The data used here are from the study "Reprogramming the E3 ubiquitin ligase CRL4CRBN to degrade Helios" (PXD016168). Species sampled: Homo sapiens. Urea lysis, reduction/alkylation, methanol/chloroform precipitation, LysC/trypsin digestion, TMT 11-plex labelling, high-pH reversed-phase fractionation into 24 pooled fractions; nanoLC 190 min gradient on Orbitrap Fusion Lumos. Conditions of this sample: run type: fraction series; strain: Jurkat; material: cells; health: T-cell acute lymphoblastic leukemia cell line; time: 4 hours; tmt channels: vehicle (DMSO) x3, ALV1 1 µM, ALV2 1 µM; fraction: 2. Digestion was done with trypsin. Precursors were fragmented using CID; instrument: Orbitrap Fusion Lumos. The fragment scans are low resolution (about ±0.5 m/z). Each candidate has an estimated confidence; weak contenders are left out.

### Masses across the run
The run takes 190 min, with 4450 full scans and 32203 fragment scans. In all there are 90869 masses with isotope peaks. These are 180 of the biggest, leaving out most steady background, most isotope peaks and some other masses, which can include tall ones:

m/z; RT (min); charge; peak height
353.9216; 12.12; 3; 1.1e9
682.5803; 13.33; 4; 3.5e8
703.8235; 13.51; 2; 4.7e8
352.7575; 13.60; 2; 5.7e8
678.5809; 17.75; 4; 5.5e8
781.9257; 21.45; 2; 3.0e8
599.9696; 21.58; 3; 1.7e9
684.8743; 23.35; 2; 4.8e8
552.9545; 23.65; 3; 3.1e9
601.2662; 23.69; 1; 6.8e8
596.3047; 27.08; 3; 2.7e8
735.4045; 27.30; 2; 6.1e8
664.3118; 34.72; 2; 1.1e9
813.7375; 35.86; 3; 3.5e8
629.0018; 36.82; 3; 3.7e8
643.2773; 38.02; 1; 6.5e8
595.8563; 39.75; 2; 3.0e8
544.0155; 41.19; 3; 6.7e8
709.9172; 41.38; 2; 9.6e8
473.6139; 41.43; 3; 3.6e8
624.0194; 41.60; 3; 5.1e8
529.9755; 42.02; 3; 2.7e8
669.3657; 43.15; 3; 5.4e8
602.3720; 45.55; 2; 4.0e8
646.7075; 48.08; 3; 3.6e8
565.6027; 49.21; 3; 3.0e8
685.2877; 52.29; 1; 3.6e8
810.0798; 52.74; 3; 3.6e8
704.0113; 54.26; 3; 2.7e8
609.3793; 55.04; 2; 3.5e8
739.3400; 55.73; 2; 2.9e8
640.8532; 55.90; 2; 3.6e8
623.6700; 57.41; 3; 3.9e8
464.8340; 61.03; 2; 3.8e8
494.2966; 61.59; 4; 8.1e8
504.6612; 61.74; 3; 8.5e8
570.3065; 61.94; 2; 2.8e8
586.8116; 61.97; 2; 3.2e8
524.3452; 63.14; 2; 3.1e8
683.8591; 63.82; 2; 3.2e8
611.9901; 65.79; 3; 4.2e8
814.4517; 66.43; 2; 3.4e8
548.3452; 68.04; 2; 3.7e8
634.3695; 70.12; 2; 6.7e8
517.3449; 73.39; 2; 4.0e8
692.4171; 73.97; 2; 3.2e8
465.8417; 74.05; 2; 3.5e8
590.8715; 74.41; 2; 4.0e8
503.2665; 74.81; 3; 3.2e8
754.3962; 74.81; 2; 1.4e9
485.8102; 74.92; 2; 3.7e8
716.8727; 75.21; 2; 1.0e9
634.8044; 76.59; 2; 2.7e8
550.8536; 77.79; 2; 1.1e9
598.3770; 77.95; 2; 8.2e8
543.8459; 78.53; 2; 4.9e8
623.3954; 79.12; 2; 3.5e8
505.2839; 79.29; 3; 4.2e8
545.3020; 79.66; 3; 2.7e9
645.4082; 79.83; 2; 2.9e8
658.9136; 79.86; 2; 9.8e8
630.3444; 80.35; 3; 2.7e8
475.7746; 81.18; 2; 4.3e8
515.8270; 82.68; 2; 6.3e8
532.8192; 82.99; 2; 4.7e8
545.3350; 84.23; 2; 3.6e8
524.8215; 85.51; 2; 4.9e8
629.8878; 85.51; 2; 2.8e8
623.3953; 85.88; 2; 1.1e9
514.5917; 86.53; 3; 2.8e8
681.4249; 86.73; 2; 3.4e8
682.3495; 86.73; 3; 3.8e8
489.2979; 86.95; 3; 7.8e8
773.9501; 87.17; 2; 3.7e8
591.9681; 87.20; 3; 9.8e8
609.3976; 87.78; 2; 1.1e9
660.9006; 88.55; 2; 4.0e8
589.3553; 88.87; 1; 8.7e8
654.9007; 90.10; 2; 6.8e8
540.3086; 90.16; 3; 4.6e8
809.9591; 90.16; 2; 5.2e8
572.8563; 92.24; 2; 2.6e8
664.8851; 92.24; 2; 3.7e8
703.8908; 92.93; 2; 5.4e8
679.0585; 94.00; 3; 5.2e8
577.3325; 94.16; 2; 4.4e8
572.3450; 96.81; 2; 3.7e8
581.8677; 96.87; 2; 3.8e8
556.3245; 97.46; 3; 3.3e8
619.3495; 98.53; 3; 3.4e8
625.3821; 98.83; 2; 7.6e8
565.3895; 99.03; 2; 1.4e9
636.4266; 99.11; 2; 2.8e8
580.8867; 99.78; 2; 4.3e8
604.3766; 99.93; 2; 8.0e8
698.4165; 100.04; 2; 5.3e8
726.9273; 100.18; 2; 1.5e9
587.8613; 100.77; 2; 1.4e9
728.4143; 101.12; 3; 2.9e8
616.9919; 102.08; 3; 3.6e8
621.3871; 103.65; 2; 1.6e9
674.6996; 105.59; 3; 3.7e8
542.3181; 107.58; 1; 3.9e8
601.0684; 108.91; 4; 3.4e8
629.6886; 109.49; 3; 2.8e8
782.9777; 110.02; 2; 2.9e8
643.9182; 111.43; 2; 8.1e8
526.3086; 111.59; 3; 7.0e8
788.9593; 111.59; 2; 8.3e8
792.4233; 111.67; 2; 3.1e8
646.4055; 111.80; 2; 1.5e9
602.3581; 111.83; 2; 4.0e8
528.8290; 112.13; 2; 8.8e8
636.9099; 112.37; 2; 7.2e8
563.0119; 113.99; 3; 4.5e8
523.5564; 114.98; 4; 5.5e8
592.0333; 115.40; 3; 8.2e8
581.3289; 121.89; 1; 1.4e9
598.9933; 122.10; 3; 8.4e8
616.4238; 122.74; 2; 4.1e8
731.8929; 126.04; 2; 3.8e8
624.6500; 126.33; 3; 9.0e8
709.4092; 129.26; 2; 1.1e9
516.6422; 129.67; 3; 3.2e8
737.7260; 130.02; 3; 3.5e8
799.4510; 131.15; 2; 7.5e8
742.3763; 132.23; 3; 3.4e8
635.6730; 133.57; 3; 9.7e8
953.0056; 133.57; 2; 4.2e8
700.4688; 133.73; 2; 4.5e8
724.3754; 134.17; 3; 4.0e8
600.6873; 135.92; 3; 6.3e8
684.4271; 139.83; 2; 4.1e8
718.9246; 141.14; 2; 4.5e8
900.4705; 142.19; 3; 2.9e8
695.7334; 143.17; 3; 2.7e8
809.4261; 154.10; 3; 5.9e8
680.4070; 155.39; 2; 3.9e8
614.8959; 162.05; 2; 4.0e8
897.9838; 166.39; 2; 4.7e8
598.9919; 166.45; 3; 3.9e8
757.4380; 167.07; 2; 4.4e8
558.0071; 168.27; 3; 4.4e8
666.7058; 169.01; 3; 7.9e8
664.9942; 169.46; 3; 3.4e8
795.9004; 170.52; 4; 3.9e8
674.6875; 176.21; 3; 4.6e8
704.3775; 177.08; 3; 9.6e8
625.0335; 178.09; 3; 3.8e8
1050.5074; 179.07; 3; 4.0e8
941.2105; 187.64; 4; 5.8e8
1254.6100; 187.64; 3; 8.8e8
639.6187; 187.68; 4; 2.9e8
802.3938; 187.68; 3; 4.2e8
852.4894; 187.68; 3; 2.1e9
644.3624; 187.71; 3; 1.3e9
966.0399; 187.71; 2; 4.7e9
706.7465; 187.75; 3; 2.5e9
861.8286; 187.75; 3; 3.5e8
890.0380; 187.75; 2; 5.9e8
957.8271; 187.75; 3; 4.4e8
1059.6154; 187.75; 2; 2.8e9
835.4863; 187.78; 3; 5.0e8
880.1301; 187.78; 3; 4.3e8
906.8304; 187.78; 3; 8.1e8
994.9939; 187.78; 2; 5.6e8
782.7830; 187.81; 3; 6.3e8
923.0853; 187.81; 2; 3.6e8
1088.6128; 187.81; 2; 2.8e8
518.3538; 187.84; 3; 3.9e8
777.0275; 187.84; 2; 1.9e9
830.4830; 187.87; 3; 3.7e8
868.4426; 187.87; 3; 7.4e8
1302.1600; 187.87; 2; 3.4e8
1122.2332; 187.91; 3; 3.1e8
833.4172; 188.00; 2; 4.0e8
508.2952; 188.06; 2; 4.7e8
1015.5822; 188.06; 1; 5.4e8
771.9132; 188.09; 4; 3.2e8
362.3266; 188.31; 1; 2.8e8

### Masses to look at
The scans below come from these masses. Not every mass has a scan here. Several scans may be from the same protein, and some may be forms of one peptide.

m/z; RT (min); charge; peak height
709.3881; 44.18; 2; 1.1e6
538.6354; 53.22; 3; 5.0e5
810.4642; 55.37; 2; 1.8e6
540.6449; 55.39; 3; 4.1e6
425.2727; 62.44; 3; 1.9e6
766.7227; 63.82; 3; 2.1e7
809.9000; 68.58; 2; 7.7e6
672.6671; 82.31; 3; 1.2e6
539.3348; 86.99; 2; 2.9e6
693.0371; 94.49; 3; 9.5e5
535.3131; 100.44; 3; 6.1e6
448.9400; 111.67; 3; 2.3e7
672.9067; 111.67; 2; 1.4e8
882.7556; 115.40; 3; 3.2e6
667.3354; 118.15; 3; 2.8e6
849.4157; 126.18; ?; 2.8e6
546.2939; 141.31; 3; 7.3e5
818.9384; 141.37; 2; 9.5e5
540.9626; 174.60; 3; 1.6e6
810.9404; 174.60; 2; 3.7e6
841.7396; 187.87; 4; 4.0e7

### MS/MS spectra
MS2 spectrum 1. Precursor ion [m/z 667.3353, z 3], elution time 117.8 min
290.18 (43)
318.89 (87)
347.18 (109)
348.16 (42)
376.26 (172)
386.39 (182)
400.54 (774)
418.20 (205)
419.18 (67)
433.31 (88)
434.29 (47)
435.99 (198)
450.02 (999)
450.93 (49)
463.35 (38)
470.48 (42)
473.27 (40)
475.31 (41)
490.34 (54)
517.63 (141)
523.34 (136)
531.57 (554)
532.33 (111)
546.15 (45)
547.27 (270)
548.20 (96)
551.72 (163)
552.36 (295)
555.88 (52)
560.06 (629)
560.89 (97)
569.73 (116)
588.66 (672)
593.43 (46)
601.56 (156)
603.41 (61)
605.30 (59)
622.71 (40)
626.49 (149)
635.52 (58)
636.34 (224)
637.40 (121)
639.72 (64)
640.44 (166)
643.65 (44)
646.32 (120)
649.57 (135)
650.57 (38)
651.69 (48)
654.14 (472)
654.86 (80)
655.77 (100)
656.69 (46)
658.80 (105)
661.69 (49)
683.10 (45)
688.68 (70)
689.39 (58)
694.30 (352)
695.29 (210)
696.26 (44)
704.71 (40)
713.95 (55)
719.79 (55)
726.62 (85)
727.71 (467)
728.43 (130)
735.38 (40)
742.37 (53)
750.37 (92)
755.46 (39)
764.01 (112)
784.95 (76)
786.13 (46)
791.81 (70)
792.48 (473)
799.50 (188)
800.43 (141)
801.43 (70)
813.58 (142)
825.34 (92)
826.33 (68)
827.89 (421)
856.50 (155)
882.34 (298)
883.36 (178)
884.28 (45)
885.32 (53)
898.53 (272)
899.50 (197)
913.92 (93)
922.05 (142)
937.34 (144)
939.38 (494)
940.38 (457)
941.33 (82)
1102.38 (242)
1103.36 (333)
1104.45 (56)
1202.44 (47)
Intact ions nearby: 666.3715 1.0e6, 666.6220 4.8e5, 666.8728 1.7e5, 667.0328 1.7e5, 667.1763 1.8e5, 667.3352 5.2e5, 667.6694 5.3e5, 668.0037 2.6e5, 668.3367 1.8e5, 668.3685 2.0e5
Identified fragments:
mz,ion
290.18,y(2)
347.18,y(3)
418.20,y(4)
547.27,y(5)
694.30,y(6)
825.34,y(7)
882.34,y(8)
939.38,y(9)
1102.38,y(10)
551.72,y(10)^2+
601.56,y(11)^2+
523.34,b(3)
636.34,b(4)
318.89,b(4)^2+
799.50,b(5)
400.54,b(5)^2+
898.53,b(6)
450.02,b(6)^2+
531.57,b(7)^2+
560.06,b(8)^2+
588.66,b(9)^2+
654.14,b(10)^2+
727.71,b(11)^2+
791.81,b(12)^2+
827.89,b(13)^2+
913.92,b(15)^2+
419.18,y(4) isotope
548.20,y(5) isotope
637.40,b(4) isotope
695.29,y(6) isotope
883.36,y(8) isotope
899.50,b(6) isotope
Ranking:
1. [+229.1629]-HGVLYVYGGMFEAGDR: 99%

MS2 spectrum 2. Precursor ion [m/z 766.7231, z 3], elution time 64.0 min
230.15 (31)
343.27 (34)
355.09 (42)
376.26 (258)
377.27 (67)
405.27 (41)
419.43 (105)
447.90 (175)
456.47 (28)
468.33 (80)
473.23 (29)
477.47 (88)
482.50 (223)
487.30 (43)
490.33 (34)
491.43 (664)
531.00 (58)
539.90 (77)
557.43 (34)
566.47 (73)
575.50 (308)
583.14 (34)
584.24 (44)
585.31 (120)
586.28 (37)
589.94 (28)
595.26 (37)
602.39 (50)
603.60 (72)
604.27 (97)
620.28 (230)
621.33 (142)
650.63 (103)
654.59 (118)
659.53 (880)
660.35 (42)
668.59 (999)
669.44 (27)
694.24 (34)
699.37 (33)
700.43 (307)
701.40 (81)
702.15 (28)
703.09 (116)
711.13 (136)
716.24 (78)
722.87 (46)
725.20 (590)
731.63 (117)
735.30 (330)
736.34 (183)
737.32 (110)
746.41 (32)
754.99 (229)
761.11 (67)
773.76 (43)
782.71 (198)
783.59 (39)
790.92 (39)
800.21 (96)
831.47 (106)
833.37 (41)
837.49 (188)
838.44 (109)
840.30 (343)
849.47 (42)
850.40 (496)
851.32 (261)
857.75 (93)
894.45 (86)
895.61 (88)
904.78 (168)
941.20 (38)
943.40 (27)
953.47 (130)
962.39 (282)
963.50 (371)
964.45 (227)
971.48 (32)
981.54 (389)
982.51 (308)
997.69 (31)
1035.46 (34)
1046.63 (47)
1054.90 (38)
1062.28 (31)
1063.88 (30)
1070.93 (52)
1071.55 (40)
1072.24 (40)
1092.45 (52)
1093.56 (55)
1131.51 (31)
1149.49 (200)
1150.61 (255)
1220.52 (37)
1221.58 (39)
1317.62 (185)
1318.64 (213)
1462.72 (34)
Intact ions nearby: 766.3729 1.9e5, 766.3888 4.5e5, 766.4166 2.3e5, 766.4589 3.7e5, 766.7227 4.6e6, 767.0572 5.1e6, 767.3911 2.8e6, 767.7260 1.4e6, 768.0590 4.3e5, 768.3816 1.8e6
Identified fragments:
mz,ion
376.26,y(1)
620.28,y(3)
735.30,y(4)
850.40,y(5)
963.50,y(6)
1092.45,y(7)
1149.49,y(8)
1220.52,y(9)
1317.62,y(10)
659.53,y(10)^2+
703.09,y(11)^2+
731.63,y(12)^2+
800.21,y(13)^2+
857.75,y(14)^2+
343.27,b(1)
456.47,b(2)
585.31,b(3)
700.43,b(4)
837.49,b(5)
419.43,b(5)^2+
894.45,b(6)
447.90,b(6)^2+
981.54,b(7)
539.90,b(8)^2+
604.27,b(10)^2+
668.59,b(11)^2+
725.20,b(12)^2+
782.71,b(13)^2+
840.30,b(14)^2+
904.78,b(15)^2+
962.39,b(16)^2+
833.37,y(5)-NH3
790.92,y(13)-H2O^2+
895.61,b(15)-H2O^2+
557.43,a(3)
482.50,y(6)^2+ or b(7)-H2O^2+
491.43,y(2) or b(7)^2+
575.50,b(9)^2+ or y(8)^2+
377.27,y(1) isotope
586.28,b(3) isotope
701.40,b(4) isotope
736.34,y(4) isotope
838.44,b(5) isotope
851.32,y(5) isotope
964.45,y(6) isotope
982.51,b(7) isotope
Ranking:
1. [+229.1629]-ILEDHGSPAGEIDDEDK[+229.1629]: 99%

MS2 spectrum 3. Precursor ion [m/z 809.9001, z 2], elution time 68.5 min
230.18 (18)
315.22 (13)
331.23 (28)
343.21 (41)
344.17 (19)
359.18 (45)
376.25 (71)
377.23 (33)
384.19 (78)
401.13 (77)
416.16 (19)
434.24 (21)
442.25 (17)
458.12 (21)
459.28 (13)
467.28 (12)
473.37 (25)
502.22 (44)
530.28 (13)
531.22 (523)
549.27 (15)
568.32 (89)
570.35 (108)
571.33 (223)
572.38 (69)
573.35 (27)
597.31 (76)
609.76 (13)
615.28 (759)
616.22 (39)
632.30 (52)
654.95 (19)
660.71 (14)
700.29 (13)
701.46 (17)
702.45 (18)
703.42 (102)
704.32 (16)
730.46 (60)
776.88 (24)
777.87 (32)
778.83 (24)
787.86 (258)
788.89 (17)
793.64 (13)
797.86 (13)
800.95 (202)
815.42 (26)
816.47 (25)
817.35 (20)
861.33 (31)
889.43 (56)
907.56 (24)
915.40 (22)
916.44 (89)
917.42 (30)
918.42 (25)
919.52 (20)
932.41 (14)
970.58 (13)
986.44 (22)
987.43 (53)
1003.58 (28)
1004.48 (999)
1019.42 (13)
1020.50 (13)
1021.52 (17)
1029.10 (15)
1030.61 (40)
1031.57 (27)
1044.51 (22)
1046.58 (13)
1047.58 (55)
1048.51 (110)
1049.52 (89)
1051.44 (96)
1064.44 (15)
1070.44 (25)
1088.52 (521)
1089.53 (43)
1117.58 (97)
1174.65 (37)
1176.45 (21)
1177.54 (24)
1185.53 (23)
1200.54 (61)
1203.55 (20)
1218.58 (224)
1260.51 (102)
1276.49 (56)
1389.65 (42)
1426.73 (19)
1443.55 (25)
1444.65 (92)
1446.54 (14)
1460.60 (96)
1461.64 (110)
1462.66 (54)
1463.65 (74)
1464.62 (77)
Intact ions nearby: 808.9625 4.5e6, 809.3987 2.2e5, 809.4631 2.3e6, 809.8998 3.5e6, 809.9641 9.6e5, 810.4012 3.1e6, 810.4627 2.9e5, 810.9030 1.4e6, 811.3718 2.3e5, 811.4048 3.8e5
Identified fragments:
mz,ion
401.13,y(3)
502.22,y(4)
615.28,y(5)
730.46,y(6)
916.44,y(7)
987.43,y(8)
1088.52,y(9)
1203.55,y(10)
1260.51,y(11)
359.18,b(1)
531.22,b(3)
632.30,b(4)
703.42,b(5)
889.43,b(6)
1004.48,b(7)
1117.58,b(8)
1218.58,b(9)
1444.65,b(11)
384.19,y(3)-NH3
597.31,y(5)-H2O
1070.44,y(9)-H2O
1185.53,y(10)-H2O
986.44,b(7)-H2O
1200.54,b(9)-H2O
331.23,a(1)
800.95,p-H2O^2+
616.22,y(5) isotope
704.32,b(5) isotope
917.42,y(7) isotope
Ranking:
1. [+229.1629]-EGDTAWDLTPER: 99%

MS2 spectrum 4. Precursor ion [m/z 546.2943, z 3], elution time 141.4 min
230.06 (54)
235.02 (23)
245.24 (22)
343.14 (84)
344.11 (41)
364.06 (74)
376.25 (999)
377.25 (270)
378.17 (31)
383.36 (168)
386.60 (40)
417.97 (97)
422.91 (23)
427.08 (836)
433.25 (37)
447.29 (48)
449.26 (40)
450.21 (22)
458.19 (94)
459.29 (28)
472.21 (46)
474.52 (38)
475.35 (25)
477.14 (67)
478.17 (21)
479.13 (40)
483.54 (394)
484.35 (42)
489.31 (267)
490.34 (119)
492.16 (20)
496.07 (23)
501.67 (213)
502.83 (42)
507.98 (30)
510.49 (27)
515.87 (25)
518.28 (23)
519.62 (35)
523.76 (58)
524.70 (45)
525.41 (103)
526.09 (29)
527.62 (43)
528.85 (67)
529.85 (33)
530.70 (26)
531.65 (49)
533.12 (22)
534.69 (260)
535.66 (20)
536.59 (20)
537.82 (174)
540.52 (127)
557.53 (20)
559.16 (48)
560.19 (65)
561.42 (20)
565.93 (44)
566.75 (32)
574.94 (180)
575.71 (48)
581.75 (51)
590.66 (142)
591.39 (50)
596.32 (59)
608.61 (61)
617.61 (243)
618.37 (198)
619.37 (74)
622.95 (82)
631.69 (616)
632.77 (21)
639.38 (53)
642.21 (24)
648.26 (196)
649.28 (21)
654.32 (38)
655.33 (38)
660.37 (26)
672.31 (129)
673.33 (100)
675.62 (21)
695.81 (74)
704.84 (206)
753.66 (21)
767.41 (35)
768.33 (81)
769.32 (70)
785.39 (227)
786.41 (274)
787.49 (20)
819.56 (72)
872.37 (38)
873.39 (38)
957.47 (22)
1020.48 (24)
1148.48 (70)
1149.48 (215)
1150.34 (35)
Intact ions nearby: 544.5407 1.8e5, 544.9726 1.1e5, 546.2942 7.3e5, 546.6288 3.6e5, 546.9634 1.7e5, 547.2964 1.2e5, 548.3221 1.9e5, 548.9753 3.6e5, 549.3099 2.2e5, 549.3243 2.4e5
Identified fragments:
mz,ion
376.25,y(1)
489.31,y(2)
618.37,y(3)
383.36,y(4)^2+
427.08,y(5)^2+
483.54,y(6)^2+
590.66,y(8)^2+
648.26,y(9)^2+
704.84,y(10)^2+
230.06,b(2)
343.14,b(3)
458.19,b(4)
559.16,b(5)
672.31,b(6)
785.39,b(7)
872.37,b(8)
1148.48,b(10)
574.94,b(10)^2+
631.69,b(11)^2+
654.32,b(6)-H2O
767.41,b(7)-H2O
768.33,b(7)-NH3
501.67,b(9)-H2O^2+ or b(9)-NH3^2+
540.52,p-H2O^3+
377.25,y(1) isotope
459.29,b(4) isotope
490.34,y(2) isotope
619.37,y(3) isotope
Ranking:
1. NDLDTLLSM[+15.9949]EIK[+229.1629]: 99%

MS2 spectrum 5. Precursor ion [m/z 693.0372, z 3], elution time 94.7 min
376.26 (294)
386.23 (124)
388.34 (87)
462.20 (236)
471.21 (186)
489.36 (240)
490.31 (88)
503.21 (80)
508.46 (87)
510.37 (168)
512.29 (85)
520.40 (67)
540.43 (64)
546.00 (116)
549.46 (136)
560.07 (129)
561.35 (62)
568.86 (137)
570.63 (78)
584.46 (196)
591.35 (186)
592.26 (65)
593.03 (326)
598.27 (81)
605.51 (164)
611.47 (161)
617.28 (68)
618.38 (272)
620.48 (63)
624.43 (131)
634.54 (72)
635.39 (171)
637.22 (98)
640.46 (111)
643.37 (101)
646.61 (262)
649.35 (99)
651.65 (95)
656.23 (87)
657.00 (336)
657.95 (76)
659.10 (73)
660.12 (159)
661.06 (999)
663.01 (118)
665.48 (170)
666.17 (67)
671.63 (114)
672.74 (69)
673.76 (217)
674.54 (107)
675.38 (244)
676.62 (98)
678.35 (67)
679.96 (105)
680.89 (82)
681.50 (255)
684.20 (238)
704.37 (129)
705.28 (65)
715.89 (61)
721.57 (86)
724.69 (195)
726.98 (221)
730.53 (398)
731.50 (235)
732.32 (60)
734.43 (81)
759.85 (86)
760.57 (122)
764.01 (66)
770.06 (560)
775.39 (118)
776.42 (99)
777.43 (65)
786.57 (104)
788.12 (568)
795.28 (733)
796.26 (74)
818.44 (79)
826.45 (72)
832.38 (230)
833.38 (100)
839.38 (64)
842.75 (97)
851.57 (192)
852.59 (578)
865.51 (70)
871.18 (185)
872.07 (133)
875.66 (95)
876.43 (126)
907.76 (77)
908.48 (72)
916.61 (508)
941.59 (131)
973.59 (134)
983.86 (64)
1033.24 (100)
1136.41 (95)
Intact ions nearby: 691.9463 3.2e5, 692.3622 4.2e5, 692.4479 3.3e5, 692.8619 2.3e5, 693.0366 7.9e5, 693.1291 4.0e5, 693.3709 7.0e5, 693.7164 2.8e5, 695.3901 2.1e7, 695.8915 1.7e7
Identified fragments:
mz,ion
376.26,y(1)
489.36,y(2)
618.38,y(3)
731.50,y(4)
941.59,y(6)
549.46,y(7)^2+
593.03,y(8)^2+
657.00,y(9)^2+
788.12,y(11)^2+
852.59,y(12)^2+
916.61,y(13)^2+
973.59,y(14)^2+
503.21,b(4)
1136.41,b(9)
617.28,b(10)^2+
673.76,b(11)^2+
795.28,b(13)^2+
851.57,b(14)^2+
540.43,y(7)-H2O^2+
568.86,b(9)^2+ or y(12)^3+
730.53,b(12)^2+ or y(10)^2+
490.31,y(2) isotope
732.32,y(4) isotope
Ranking:
1. MNQEDFQSRPILELK[+229.1629]: 99%

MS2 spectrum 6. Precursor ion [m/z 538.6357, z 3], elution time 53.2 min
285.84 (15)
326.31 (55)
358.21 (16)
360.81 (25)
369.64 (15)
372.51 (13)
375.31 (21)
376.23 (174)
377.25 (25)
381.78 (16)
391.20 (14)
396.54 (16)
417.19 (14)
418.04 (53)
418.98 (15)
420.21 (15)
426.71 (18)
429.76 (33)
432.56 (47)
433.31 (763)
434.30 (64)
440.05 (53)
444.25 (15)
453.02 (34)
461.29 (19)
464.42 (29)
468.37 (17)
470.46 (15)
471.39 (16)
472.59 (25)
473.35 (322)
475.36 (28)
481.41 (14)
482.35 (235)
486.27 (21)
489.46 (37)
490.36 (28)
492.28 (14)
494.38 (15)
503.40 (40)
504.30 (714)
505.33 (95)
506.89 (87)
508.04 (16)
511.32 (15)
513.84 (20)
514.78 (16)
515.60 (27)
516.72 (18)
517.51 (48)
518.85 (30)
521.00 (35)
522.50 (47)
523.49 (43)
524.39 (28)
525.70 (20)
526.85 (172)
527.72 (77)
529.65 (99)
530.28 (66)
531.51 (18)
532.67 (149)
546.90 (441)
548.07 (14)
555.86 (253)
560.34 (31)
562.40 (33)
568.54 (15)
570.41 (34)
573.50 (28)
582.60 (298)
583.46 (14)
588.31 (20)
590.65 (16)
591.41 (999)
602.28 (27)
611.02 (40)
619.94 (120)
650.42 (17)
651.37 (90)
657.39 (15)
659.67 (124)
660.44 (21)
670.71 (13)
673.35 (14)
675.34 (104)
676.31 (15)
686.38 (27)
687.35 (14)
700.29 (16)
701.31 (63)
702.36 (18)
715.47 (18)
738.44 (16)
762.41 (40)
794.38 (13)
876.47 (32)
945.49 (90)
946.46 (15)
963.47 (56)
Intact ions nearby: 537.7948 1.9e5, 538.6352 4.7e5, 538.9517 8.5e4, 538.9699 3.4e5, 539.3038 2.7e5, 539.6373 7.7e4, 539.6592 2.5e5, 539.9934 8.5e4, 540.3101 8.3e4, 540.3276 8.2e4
Identified fragments:
mz,ion
376.23,y(1)
433.31,y(2)
504.30,y(3)
651.37,y(4)
526.85,y(8)^2+
562.40,b(4)
675.34,b(5)
762.41,b(6)
876.47,b(7)
963.47,b(8)
482.35,b(8)^2+
591.41,b(10)^2+
619.94,b(11)^2+
486.27,y(3)-H2O
945.49,b(8)-H2O
473.35,b(8)-H2O^2+
546.90,b(9)-H2O^2+
532.67,p-H2O^3+
377.25,y(1) isotope
434.30,y(2) isotope
676.31,b(5) isotope
946.46,b(8)-H2O isotope
Ranking:
1. [+229.1629]-TSSGLSNSFAGK[+229.1629]: 99%

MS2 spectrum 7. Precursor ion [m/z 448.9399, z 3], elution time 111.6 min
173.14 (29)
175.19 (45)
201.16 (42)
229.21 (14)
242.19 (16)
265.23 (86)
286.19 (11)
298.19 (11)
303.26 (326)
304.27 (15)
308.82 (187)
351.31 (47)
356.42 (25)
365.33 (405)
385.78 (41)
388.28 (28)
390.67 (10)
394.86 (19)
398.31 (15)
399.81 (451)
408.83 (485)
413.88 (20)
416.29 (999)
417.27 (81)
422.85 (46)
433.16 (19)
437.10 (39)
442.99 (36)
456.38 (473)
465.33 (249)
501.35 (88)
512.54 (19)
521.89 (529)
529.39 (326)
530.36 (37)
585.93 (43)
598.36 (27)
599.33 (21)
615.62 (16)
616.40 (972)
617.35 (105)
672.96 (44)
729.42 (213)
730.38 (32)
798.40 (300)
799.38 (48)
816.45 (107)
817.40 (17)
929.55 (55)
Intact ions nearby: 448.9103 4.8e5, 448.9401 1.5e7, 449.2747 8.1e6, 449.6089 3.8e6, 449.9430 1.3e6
Identified fragments:
mz,ion
175.19,y(1)
303.26,y(2)
416.29,y(3)
529.39,y(4)
265.23,y(4)^2+
308.82,y(5)^2+
422.85,y(7)^2+
388.28,b(2)
501.35,b(3)
816.45,b(6)
408.83,b(6)^2+
929.55,b(7)
465.33,b(7)^2+
521.89,b(8)^2+
585.93,b(9)^2+
399.81,b(6)-H2O^2+
456.38,b(7)-H2O^2+
365.33,y(6)^2+ or b(5)^2+
616.40,y(5) or b(4)
729.42,b(5) or y(6)
442.99,p-H2O^3+
417.27,y(3) isotope
530.36,y(4) isotope
817.40,b(6) isotope
Ranking:
1. [+229.1629]-SAIDISILQR: 99%

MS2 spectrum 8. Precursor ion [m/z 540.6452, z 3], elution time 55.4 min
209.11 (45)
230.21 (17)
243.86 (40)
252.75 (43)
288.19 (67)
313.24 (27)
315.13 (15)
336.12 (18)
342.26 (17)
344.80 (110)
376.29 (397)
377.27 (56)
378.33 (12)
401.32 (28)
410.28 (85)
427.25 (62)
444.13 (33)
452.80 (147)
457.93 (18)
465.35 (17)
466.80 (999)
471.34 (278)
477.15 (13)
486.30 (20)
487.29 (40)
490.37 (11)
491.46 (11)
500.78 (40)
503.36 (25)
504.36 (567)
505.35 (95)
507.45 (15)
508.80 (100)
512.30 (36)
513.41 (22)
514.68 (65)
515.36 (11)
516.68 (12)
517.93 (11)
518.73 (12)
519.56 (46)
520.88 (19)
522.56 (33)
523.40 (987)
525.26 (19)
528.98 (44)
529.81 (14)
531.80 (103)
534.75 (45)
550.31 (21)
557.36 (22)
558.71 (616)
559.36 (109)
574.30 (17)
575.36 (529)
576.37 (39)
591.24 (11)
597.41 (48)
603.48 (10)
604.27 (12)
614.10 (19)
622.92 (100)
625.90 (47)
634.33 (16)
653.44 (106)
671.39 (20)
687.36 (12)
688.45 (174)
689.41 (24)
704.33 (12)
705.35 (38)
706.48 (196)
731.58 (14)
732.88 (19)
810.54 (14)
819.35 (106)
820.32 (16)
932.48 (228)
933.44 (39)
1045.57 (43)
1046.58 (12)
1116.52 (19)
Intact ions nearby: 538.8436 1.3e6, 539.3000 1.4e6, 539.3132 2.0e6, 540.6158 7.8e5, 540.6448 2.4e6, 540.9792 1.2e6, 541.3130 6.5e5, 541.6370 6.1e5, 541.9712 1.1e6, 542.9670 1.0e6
Identified fragments:
mz,ion
376.29,y(1)
504.36,y(2)
252.75,y(2)^2+
575.36,y(3)
288.19,y(3)^2+
688.45,y(4)
344.80,y(4)^2+
705.35,b(4)
819.35,b(5)
410.28,b(5)^2+
932.48,b(6)
466.80,b(6)^2+
1045.57,b(7)
523.40,b(7)^2+
558.71,b(8)^2+
486.30,y(2)-H2O
557.36,y(3)-H2O
622.92,b(9)^2+ or y(9)-H2O^2+
377.27,y(1) isotope
505.35,y(2) isotope
576.37,y(3) isotope
689.41,y(4) isotope
820.32,b(5) isotope
933.44,b(6) isotope
1046.58,b(7) isotope
Ranking:
1. [+229.1629]-QEM[+15.9949]ANILAQK[+229.1629]: 99%

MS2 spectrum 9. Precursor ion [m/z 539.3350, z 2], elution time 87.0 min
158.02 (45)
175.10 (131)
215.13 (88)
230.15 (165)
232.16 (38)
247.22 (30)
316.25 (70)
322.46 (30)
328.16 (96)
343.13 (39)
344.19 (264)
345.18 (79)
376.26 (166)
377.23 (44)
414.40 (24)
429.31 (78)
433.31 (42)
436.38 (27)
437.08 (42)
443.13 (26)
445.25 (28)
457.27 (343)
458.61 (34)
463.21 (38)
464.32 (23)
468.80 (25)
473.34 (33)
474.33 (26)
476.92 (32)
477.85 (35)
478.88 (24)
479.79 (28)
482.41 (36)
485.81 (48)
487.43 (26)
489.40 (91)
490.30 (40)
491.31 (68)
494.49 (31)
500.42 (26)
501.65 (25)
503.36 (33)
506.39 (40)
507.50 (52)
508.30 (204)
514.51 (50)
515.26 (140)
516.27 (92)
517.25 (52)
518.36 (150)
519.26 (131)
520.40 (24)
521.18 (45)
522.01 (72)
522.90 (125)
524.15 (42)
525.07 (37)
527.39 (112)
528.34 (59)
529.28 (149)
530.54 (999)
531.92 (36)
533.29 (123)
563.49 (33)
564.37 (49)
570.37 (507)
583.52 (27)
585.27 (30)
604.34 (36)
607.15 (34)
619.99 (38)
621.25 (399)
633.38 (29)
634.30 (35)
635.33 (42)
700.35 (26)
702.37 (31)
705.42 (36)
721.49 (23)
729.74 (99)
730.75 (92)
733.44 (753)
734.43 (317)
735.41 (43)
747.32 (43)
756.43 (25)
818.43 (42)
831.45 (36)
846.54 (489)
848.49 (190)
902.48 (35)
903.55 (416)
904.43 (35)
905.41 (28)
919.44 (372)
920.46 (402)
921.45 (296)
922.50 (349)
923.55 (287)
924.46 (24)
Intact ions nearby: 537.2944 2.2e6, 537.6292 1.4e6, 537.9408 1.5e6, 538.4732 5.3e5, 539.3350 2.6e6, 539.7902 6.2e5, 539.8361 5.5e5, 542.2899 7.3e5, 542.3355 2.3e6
Identified fragments:
mz,ion
175.10,y(1)
232.16,y(2)
345.18,y(3)
508.30,y(4)
621.25,y(5)
734.43,y(6)
344.19,b(1)
457.27,b(2)
570.37,b(3)
733.44,b(4)
846.54,b(5)
903.55,b(6)
215.13,y(2)-NH3
328.16,y(3)-NH3
604.34,y(5)-NH3
316.25,a(1)
429.31,a(2)
530.54,p-H2O^2+
735.41,y(6) isotope
904.43,b(6) isotope
Ranking:
1. [+229.1629]-NLLYLGR: 99%

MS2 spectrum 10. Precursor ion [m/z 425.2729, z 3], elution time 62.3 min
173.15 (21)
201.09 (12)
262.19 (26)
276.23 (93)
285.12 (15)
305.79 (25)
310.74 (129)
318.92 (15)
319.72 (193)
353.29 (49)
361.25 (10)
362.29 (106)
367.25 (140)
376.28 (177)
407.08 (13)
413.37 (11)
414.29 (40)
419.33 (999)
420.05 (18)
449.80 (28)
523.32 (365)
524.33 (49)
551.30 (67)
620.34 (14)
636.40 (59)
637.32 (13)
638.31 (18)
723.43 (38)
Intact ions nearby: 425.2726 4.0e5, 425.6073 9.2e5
Identified fragments:
mz,ion
376.28,y(1)
523.32,y(2)
262.19,y(2)^2+
636.40,y(3)
723.43,y(4)
362.29,y(4)^2+
414.29,b(2)
551.30,b(3)
276.23,b(3)^2+
638.31,b(4)
319.72,b(4)^2+
449.80,b(6)^2+
353.29,y(4)-H2O^2+
310.74,b(4)-H2O^2+
367.25,b(5)-H2O^2+
419.33,p-H2O^3+
524.33,y(2) isotope
637.32,y(3) isotope
Ranking:
1. [+229.1629]-AIHSIFK[+229.1629]: 98%

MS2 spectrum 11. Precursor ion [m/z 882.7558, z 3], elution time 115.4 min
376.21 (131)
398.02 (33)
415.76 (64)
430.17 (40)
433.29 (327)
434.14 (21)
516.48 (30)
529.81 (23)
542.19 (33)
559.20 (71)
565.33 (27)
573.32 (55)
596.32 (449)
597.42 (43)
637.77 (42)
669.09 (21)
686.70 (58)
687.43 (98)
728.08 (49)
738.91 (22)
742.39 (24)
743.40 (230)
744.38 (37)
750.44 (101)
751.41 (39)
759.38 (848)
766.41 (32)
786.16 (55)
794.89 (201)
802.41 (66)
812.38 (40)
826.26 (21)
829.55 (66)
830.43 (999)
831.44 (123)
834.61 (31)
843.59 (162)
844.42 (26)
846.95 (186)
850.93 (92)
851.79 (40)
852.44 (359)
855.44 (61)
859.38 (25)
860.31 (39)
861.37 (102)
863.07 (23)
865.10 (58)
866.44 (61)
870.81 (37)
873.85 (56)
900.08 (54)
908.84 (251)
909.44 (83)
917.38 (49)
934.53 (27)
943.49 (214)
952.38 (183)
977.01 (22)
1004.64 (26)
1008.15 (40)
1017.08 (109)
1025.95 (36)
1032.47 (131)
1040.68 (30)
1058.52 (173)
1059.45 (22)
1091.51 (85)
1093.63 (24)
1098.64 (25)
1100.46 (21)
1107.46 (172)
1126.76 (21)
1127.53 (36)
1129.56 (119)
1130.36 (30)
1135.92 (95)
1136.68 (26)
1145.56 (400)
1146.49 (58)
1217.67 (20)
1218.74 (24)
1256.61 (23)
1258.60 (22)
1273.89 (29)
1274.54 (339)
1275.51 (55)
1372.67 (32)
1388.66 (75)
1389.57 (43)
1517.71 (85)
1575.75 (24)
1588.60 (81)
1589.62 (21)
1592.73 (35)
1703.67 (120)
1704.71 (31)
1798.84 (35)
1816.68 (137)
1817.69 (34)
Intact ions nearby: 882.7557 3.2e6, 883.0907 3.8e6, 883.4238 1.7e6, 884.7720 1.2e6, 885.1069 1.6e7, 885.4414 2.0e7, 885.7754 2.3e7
Identified fragments:
mz,ion
376.21,y(1)
433.29,y(2)
596.32,y(3)
743.40,y(4)
830.43,y(5)
415.76,y(5)^2+
943.49,y(6)
1058.52,y(7)
529.81,y(7)^2+
1129.56,y(8)
565.33,y(8)^2+
1258.60,y(9)
1372.67,y(10)
687.43,b(5)
802.41,b(6)
917.38,b(7)
1032.47,b(8)
1145.56,b(9)
1274.54,b(10)
637.77,b(10)^2+
1388.66,b(11)
1517.71,b(12)
759.38,b(12)^2+
1588.60,b(13)
794.89,b(13)^2+
1703.67,b(14)
852.44,b(14)^2+
1816.68,b(15)
908.84,b(15)^2+
952.38,b(16)^2+
1025.95,b(17)^2+
1135.92,b(19)^2+
812.38,y(5)-H2O
1256.61,b(10)-H2O
750.44,b(12)-H2O^2+
843.59,b(14)-H2O^2+
1798.84,b(15)-H2O
1017.08,b(17)-H2O^2+
434.14,y(2) isotope
597.42,y(3) isotope
744.38,y(4) isotope
831.44,y(5) isotope
1059.45,y(7) isotope
1146.49,b(9) isotope
1275.51,b(10) isotope
1389.57,b(11) isotope
1589.62,b(13) isotope
1704.71,b(14) isotope
1817.69,b(15) isotope
Ranking:
1. [+229.1629]-ADTGLDDDIENEADISM[+15.9949]YGK[+229.1629]: 99%

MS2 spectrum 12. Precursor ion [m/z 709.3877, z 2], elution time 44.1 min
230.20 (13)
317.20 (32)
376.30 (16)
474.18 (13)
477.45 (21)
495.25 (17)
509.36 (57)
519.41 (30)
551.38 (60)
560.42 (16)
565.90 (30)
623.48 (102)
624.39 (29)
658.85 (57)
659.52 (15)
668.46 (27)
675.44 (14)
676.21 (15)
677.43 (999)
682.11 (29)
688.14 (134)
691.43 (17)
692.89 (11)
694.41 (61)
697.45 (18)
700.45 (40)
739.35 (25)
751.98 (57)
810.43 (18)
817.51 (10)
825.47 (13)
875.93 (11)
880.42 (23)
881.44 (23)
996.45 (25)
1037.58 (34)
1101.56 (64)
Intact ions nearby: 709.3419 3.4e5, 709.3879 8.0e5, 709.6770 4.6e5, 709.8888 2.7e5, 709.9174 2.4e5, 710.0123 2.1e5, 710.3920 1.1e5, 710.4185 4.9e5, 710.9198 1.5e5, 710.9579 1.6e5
Identified fragments:
mz,ion
1101.56,y(10)
551.38,y(10)^2+
317.20,b(1)
697.45,b(5)
825.47,b(6)
700.45,p-H2O^2+
Ranking:
1. [+229.1629]-SPPSVQSLAM[+15.9949]R: 90%

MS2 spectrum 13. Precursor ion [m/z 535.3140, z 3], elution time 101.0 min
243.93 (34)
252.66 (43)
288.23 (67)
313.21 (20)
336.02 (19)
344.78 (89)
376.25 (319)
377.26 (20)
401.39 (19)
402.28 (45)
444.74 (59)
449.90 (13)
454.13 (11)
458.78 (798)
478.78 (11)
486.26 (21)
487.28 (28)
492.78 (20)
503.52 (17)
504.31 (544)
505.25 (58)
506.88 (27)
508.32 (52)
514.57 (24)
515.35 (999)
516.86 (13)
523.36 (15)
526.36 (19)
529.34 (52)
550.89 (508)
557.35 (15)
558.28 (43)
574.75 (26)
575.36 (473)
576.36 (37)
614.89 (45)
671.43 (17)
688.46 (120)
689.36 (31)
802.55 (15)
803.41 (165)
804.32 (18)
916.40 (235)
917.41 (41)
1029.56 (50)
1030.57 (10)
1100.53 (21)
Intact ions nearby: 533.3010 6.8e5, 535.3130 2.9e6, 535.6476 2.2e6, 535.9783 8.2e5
Compared with scan 8, this peptide measures about 15.99 Da lighter. Shared peaks include that scan's y(1), y(2), y(2)^2+, y(3), y(3)^2+, y(4) and y(4)^2+. Moved by the same mass, divided by the ion's charge: scan 8's b(4) to 689.36, b(5) to 803.41, b(5)^2+ to 402.28, b(6) to 916.40, b(7) to 1029.56.
Identified fragments:
mz,ion
376.25,y(1)
504.31,y(2)
252.66,y(2)^2+
575.36,y(3)
288.23,y(3)^2+
688.46,y(4)
344.78,y(4)^2+
487.28,b(2)
689.36,b(4)
803.41,b(5)
402.28,b(5)^2+
916.40,b(6)
1029.56,b(7)
515.35,b(7)^2+
1100.53,b(8)
550.89,b(8)^2+
486.26,y(2)-H2O
558.28,y(3)-NH3
458.78,b(6)^2+ or y(6)^2+
529.34,p-H2O^3+
377.26,y(1) isotope
505.25,y(2) isotope
576.36,y(3) isotope
804.32,b(5) isotope
917.41,b(6) isotope
1030.57,b(7) isotope
Ranking:
1. [+229.1629]-QEMANILAQK[+229.1629]: 99%

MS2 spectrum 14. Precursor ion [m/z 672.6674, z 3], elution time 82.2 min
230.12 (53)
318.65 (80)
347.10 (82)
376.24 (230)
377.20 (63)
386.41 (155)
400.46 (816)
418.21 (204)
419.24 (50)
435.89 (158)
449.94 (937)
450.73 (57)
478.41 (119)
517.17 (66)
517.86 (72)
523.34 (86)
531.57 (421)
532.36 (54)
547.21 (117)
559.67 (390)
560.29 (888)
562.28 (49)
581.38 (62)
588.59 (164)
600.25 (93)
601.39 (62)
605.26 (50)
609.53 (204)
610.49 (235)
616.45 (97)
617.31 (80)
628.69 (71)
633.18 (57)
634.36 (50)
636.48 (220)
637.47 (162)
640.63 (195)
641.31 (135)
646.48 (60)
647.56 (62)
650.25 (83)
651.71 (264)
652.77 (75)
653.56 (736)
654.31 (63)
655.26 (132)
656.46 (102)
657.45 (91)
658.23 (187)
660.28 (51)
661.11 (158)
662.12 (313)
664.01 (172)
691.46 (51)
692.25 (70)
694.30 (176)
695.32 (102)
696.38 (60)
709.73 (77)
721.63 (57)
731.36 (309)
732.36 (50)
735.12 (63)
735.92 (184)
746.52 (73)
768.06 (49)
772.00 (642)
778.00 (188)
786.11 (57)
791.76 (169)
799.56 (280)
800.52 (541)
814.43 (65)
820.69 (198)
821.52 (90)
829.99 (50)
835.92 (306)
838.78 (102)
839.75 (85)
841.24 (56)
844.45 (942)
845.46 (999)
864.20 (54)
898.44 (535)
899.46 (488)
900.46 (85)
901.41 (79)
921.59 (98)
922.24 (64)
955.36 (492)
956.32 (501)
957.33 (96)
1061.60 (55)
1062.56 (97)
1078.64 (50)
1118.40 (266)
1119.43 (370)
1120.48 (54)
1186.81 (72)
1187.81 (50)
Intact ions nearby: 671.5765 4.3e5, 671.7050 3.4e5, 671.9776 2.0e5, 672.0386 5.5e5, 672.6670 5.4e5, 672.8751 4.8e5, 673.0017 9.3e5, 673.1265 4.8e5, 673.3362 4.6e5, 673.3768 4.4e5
Relative to scan 1, the neutral mass is about 16.00 Da heavier. Shared peaks include that scan's b(5), b(5)^2+, b(7)^2+, b(9)^2+, y(3), y(4), y(5) and y(6). Shifted by that mass, divided by the ion's charge: that scan's b(10)^2+ to 662.12, b(15)^2+ to 921.59, y(7) to 841.24, y(9) to 955.36, y(10) to 1118.40.
Identified fragments:
mz,ion
347.10,y(3)
418.21,y(4)
547.21,y(5)
694.30,y(6)
841.24,y(7)
955.36,y(9)
478.41,y(9)^2+
1118.40,y(10)
609.53,y(11)^2+
523.34,b(3)
636.48,b(4)
318.65,b(4)^2+
799.56,b(5)
400.46,b(5)^2+
1061.60,b(7)
531.57,b(7)^2+
588.59,b(9)^2+
662.12,b(10)^2+
864.20,b(14)^2+
921.59,b(15)^2+
449.94,y(8)^2+ or b(6)^2+
559.67,y(10)^2+ or b(8)^2+
898.44,b(6) or y(8)
419.24,y(4) isotope
695.32,y(6) isotope
Ranking:
1. [+229.1629]-HGVLYVYGGM[+15.9949]FEAGDR: 99%

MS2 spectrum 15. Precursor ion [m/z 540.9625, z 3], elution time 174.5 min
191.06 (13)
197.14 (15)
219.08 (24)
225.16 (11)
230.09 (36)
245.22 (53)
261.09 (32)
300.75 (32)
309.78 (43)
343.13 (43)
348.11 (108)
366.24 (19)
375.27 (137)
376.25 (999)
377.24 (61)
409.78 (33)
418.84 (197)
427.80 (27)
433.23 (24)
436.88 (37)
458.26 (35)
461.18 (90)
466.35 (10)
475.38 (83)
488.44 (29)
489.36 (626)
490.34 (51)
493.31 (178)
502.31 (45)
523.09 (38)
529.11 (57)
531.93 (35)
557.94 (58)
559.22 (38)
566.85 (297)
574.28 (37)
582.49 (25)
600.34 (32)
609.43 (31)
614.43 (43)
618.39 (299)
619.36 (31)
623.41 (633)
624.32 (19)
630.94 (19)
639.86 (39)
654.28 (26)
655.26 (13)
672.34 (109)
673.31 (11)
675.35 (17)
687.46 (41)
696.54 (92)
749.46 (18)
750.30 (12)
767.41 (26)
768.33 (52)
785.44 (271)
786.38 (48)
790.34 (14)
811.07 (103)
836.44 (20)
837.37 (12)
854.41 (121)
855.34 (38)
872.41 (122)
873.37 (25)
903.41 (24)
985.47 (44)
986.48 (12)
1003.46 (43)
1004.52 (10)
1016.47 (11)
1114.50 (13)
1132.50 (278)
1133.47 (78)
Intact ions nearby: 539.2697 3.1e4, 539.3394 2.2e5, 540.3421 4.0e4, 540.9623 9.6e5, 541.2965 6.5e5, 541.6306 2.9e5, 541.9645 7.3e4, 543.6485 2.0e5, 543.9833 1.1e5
Compared with scan 4, this peptide measures about 16.00 Da lighter. Shared peaks include scan 4's b(4), b(5), b(6), b(7), b(8), y(1), y(2) and y(3). Shifted by that mass, divided by the ion's charge: scan 4's b(10) to 1132.50, b(10)^2+ to 566.85, b(11)^2+ to 623.41, y(4)^2+ to 375.27, y(5)^2+ to 418.84.
Identified fragments:
mz,ion
376.25,y(1)
489.36,y(2)
245.22,y(2)^2+
618.39,y(3)
309.78,y(3)^2+
749.46,y(4)
375.27,y(4)^2+
418.84,y(5)^2+
475.38,y(6)^2+
531.93,y(7)^2+
582.49,y(8)^2+
639.86,y(9)^2+
696.54,y(10)^2+
230.09,b(2)
343.13,b(3)
458.26,b(4)
559.22,b(5)
672.34,b(6)
785.44,b(7)
872.41,b(8)
436.88,b(8)^2+
1003.46,b(9)
502.31,b(9)^2+
1132.50,b(10)
566.85,b(10)^2+
623.41,b(11)^2+
600.34,y(3)-H2O
654.28,b(6)-H2O
767.41,b(7)-H2O
768.33,b(7)-NH3
854.41,b(8)-H2O
427.80,b(8)-H2O^2+
985.47,b(9)-H2O
493.31,b(9)-H2O^2+
377.24,y(1) isotope
490.34,y(2) isotope
619.36,y(3) isotope
673.31,b(6) isotope
786.38,b(7) isotope
855.34,b(8)-H2O isotope
873.37,b(8) isotope
1004.52,b(9) isotope
1133.47,b(10) isotope
Ranking:
1. NDLDTLLSMEIK[+229.1629]: 99%

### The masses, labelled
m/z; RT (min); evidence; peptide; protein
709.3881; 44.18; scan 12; [+229.1629]-SPPSVQSLAM[+15.9949]R; EHMT2
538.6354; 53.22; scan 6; [+229.1629]-TSSGLSNSFAGK[+229.1629]; SENP1
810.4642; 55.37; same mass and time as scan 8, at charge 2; [+229.1629]-QEM[+15.9949]ANILAQK[+229.1629]; ELMO1
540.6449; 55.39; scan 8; [+229.1629]-QEM[+15.9949]ANILAQK[+229.1629]; ELMO1
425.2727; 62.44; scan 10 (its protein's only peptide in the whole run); [+229.1629]-AIHSIFK[+229.1629]; STN1 (rests on one peptide)
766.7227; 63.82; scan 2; [+229.1629]-ILEDHGSPAGEIDDEDK[+229.1629]; PCM1
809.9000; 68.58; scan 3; [+229.1629]-EGDTAWDLTPER; EHMT2
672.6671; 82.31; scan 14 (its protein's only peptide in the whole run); [+229.1629]-HGVLYVYGGM[+15.9949]FEAGDR; KLHDC4 (rests on one peptide)
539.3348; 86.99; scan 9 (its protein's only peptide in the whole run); [+229.1629]-NLLYLGR; ETFRF1 (rests on one peptide)
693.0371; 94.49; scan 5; MNQEDFQSRPILELK[+229.1629]; ELMO1
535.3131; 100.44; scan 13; [+229.1629]-QEMANILAQK[+229.1629]; ELMO1
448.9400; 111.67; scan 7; [+229.1629]-SAIDISILQR; ELMO1
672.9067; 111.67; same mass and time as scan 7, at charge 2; [+229.1629]-SAIDISILQR; ELMO1
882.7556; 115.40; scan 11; [+229.1629]-ADTGLDDDIENEADISM[+15.9949]YGK[+229.1629]; KIF20A
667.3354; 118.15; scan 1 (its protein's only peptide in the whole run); [+229.1629]-HGVLYVYGGMFEAGDR; KLHDC4 (rests on one peptide)
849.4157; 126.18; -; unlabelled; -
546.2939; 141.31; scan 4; NDLDTLLSM[+15.9949]EIK[+229.1629]; ELMO1
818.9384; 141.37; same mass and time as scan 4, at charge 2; NDLDTLLSM[+15.9949]EIK[+229.1629]; ELMO1
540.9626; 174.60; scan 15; NDLDTLLSMEIK[+229.1629]; ELMO1
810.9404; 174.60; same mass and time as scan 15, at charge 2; NDLDTLLSMEIK[+229.1629]; ELMO1
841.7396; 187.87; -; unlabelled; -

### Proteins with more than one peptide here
- Scans 3 and 12: 2 peptides of Histone-lysine N-methyltransferase EHMT2 (EHMT2, Q96KQ7). These scans cover residues 140-150 and 883-894 of its 1210 residues.
- Scans 4, 5, 7, 8, 13 and 15: 4 peptides of Engulfment and cell motility protein 1 (ELMO1, Q92556). These scans cover residues 191-200, 260-269, 523-537 and 684-695 of its 727 residues.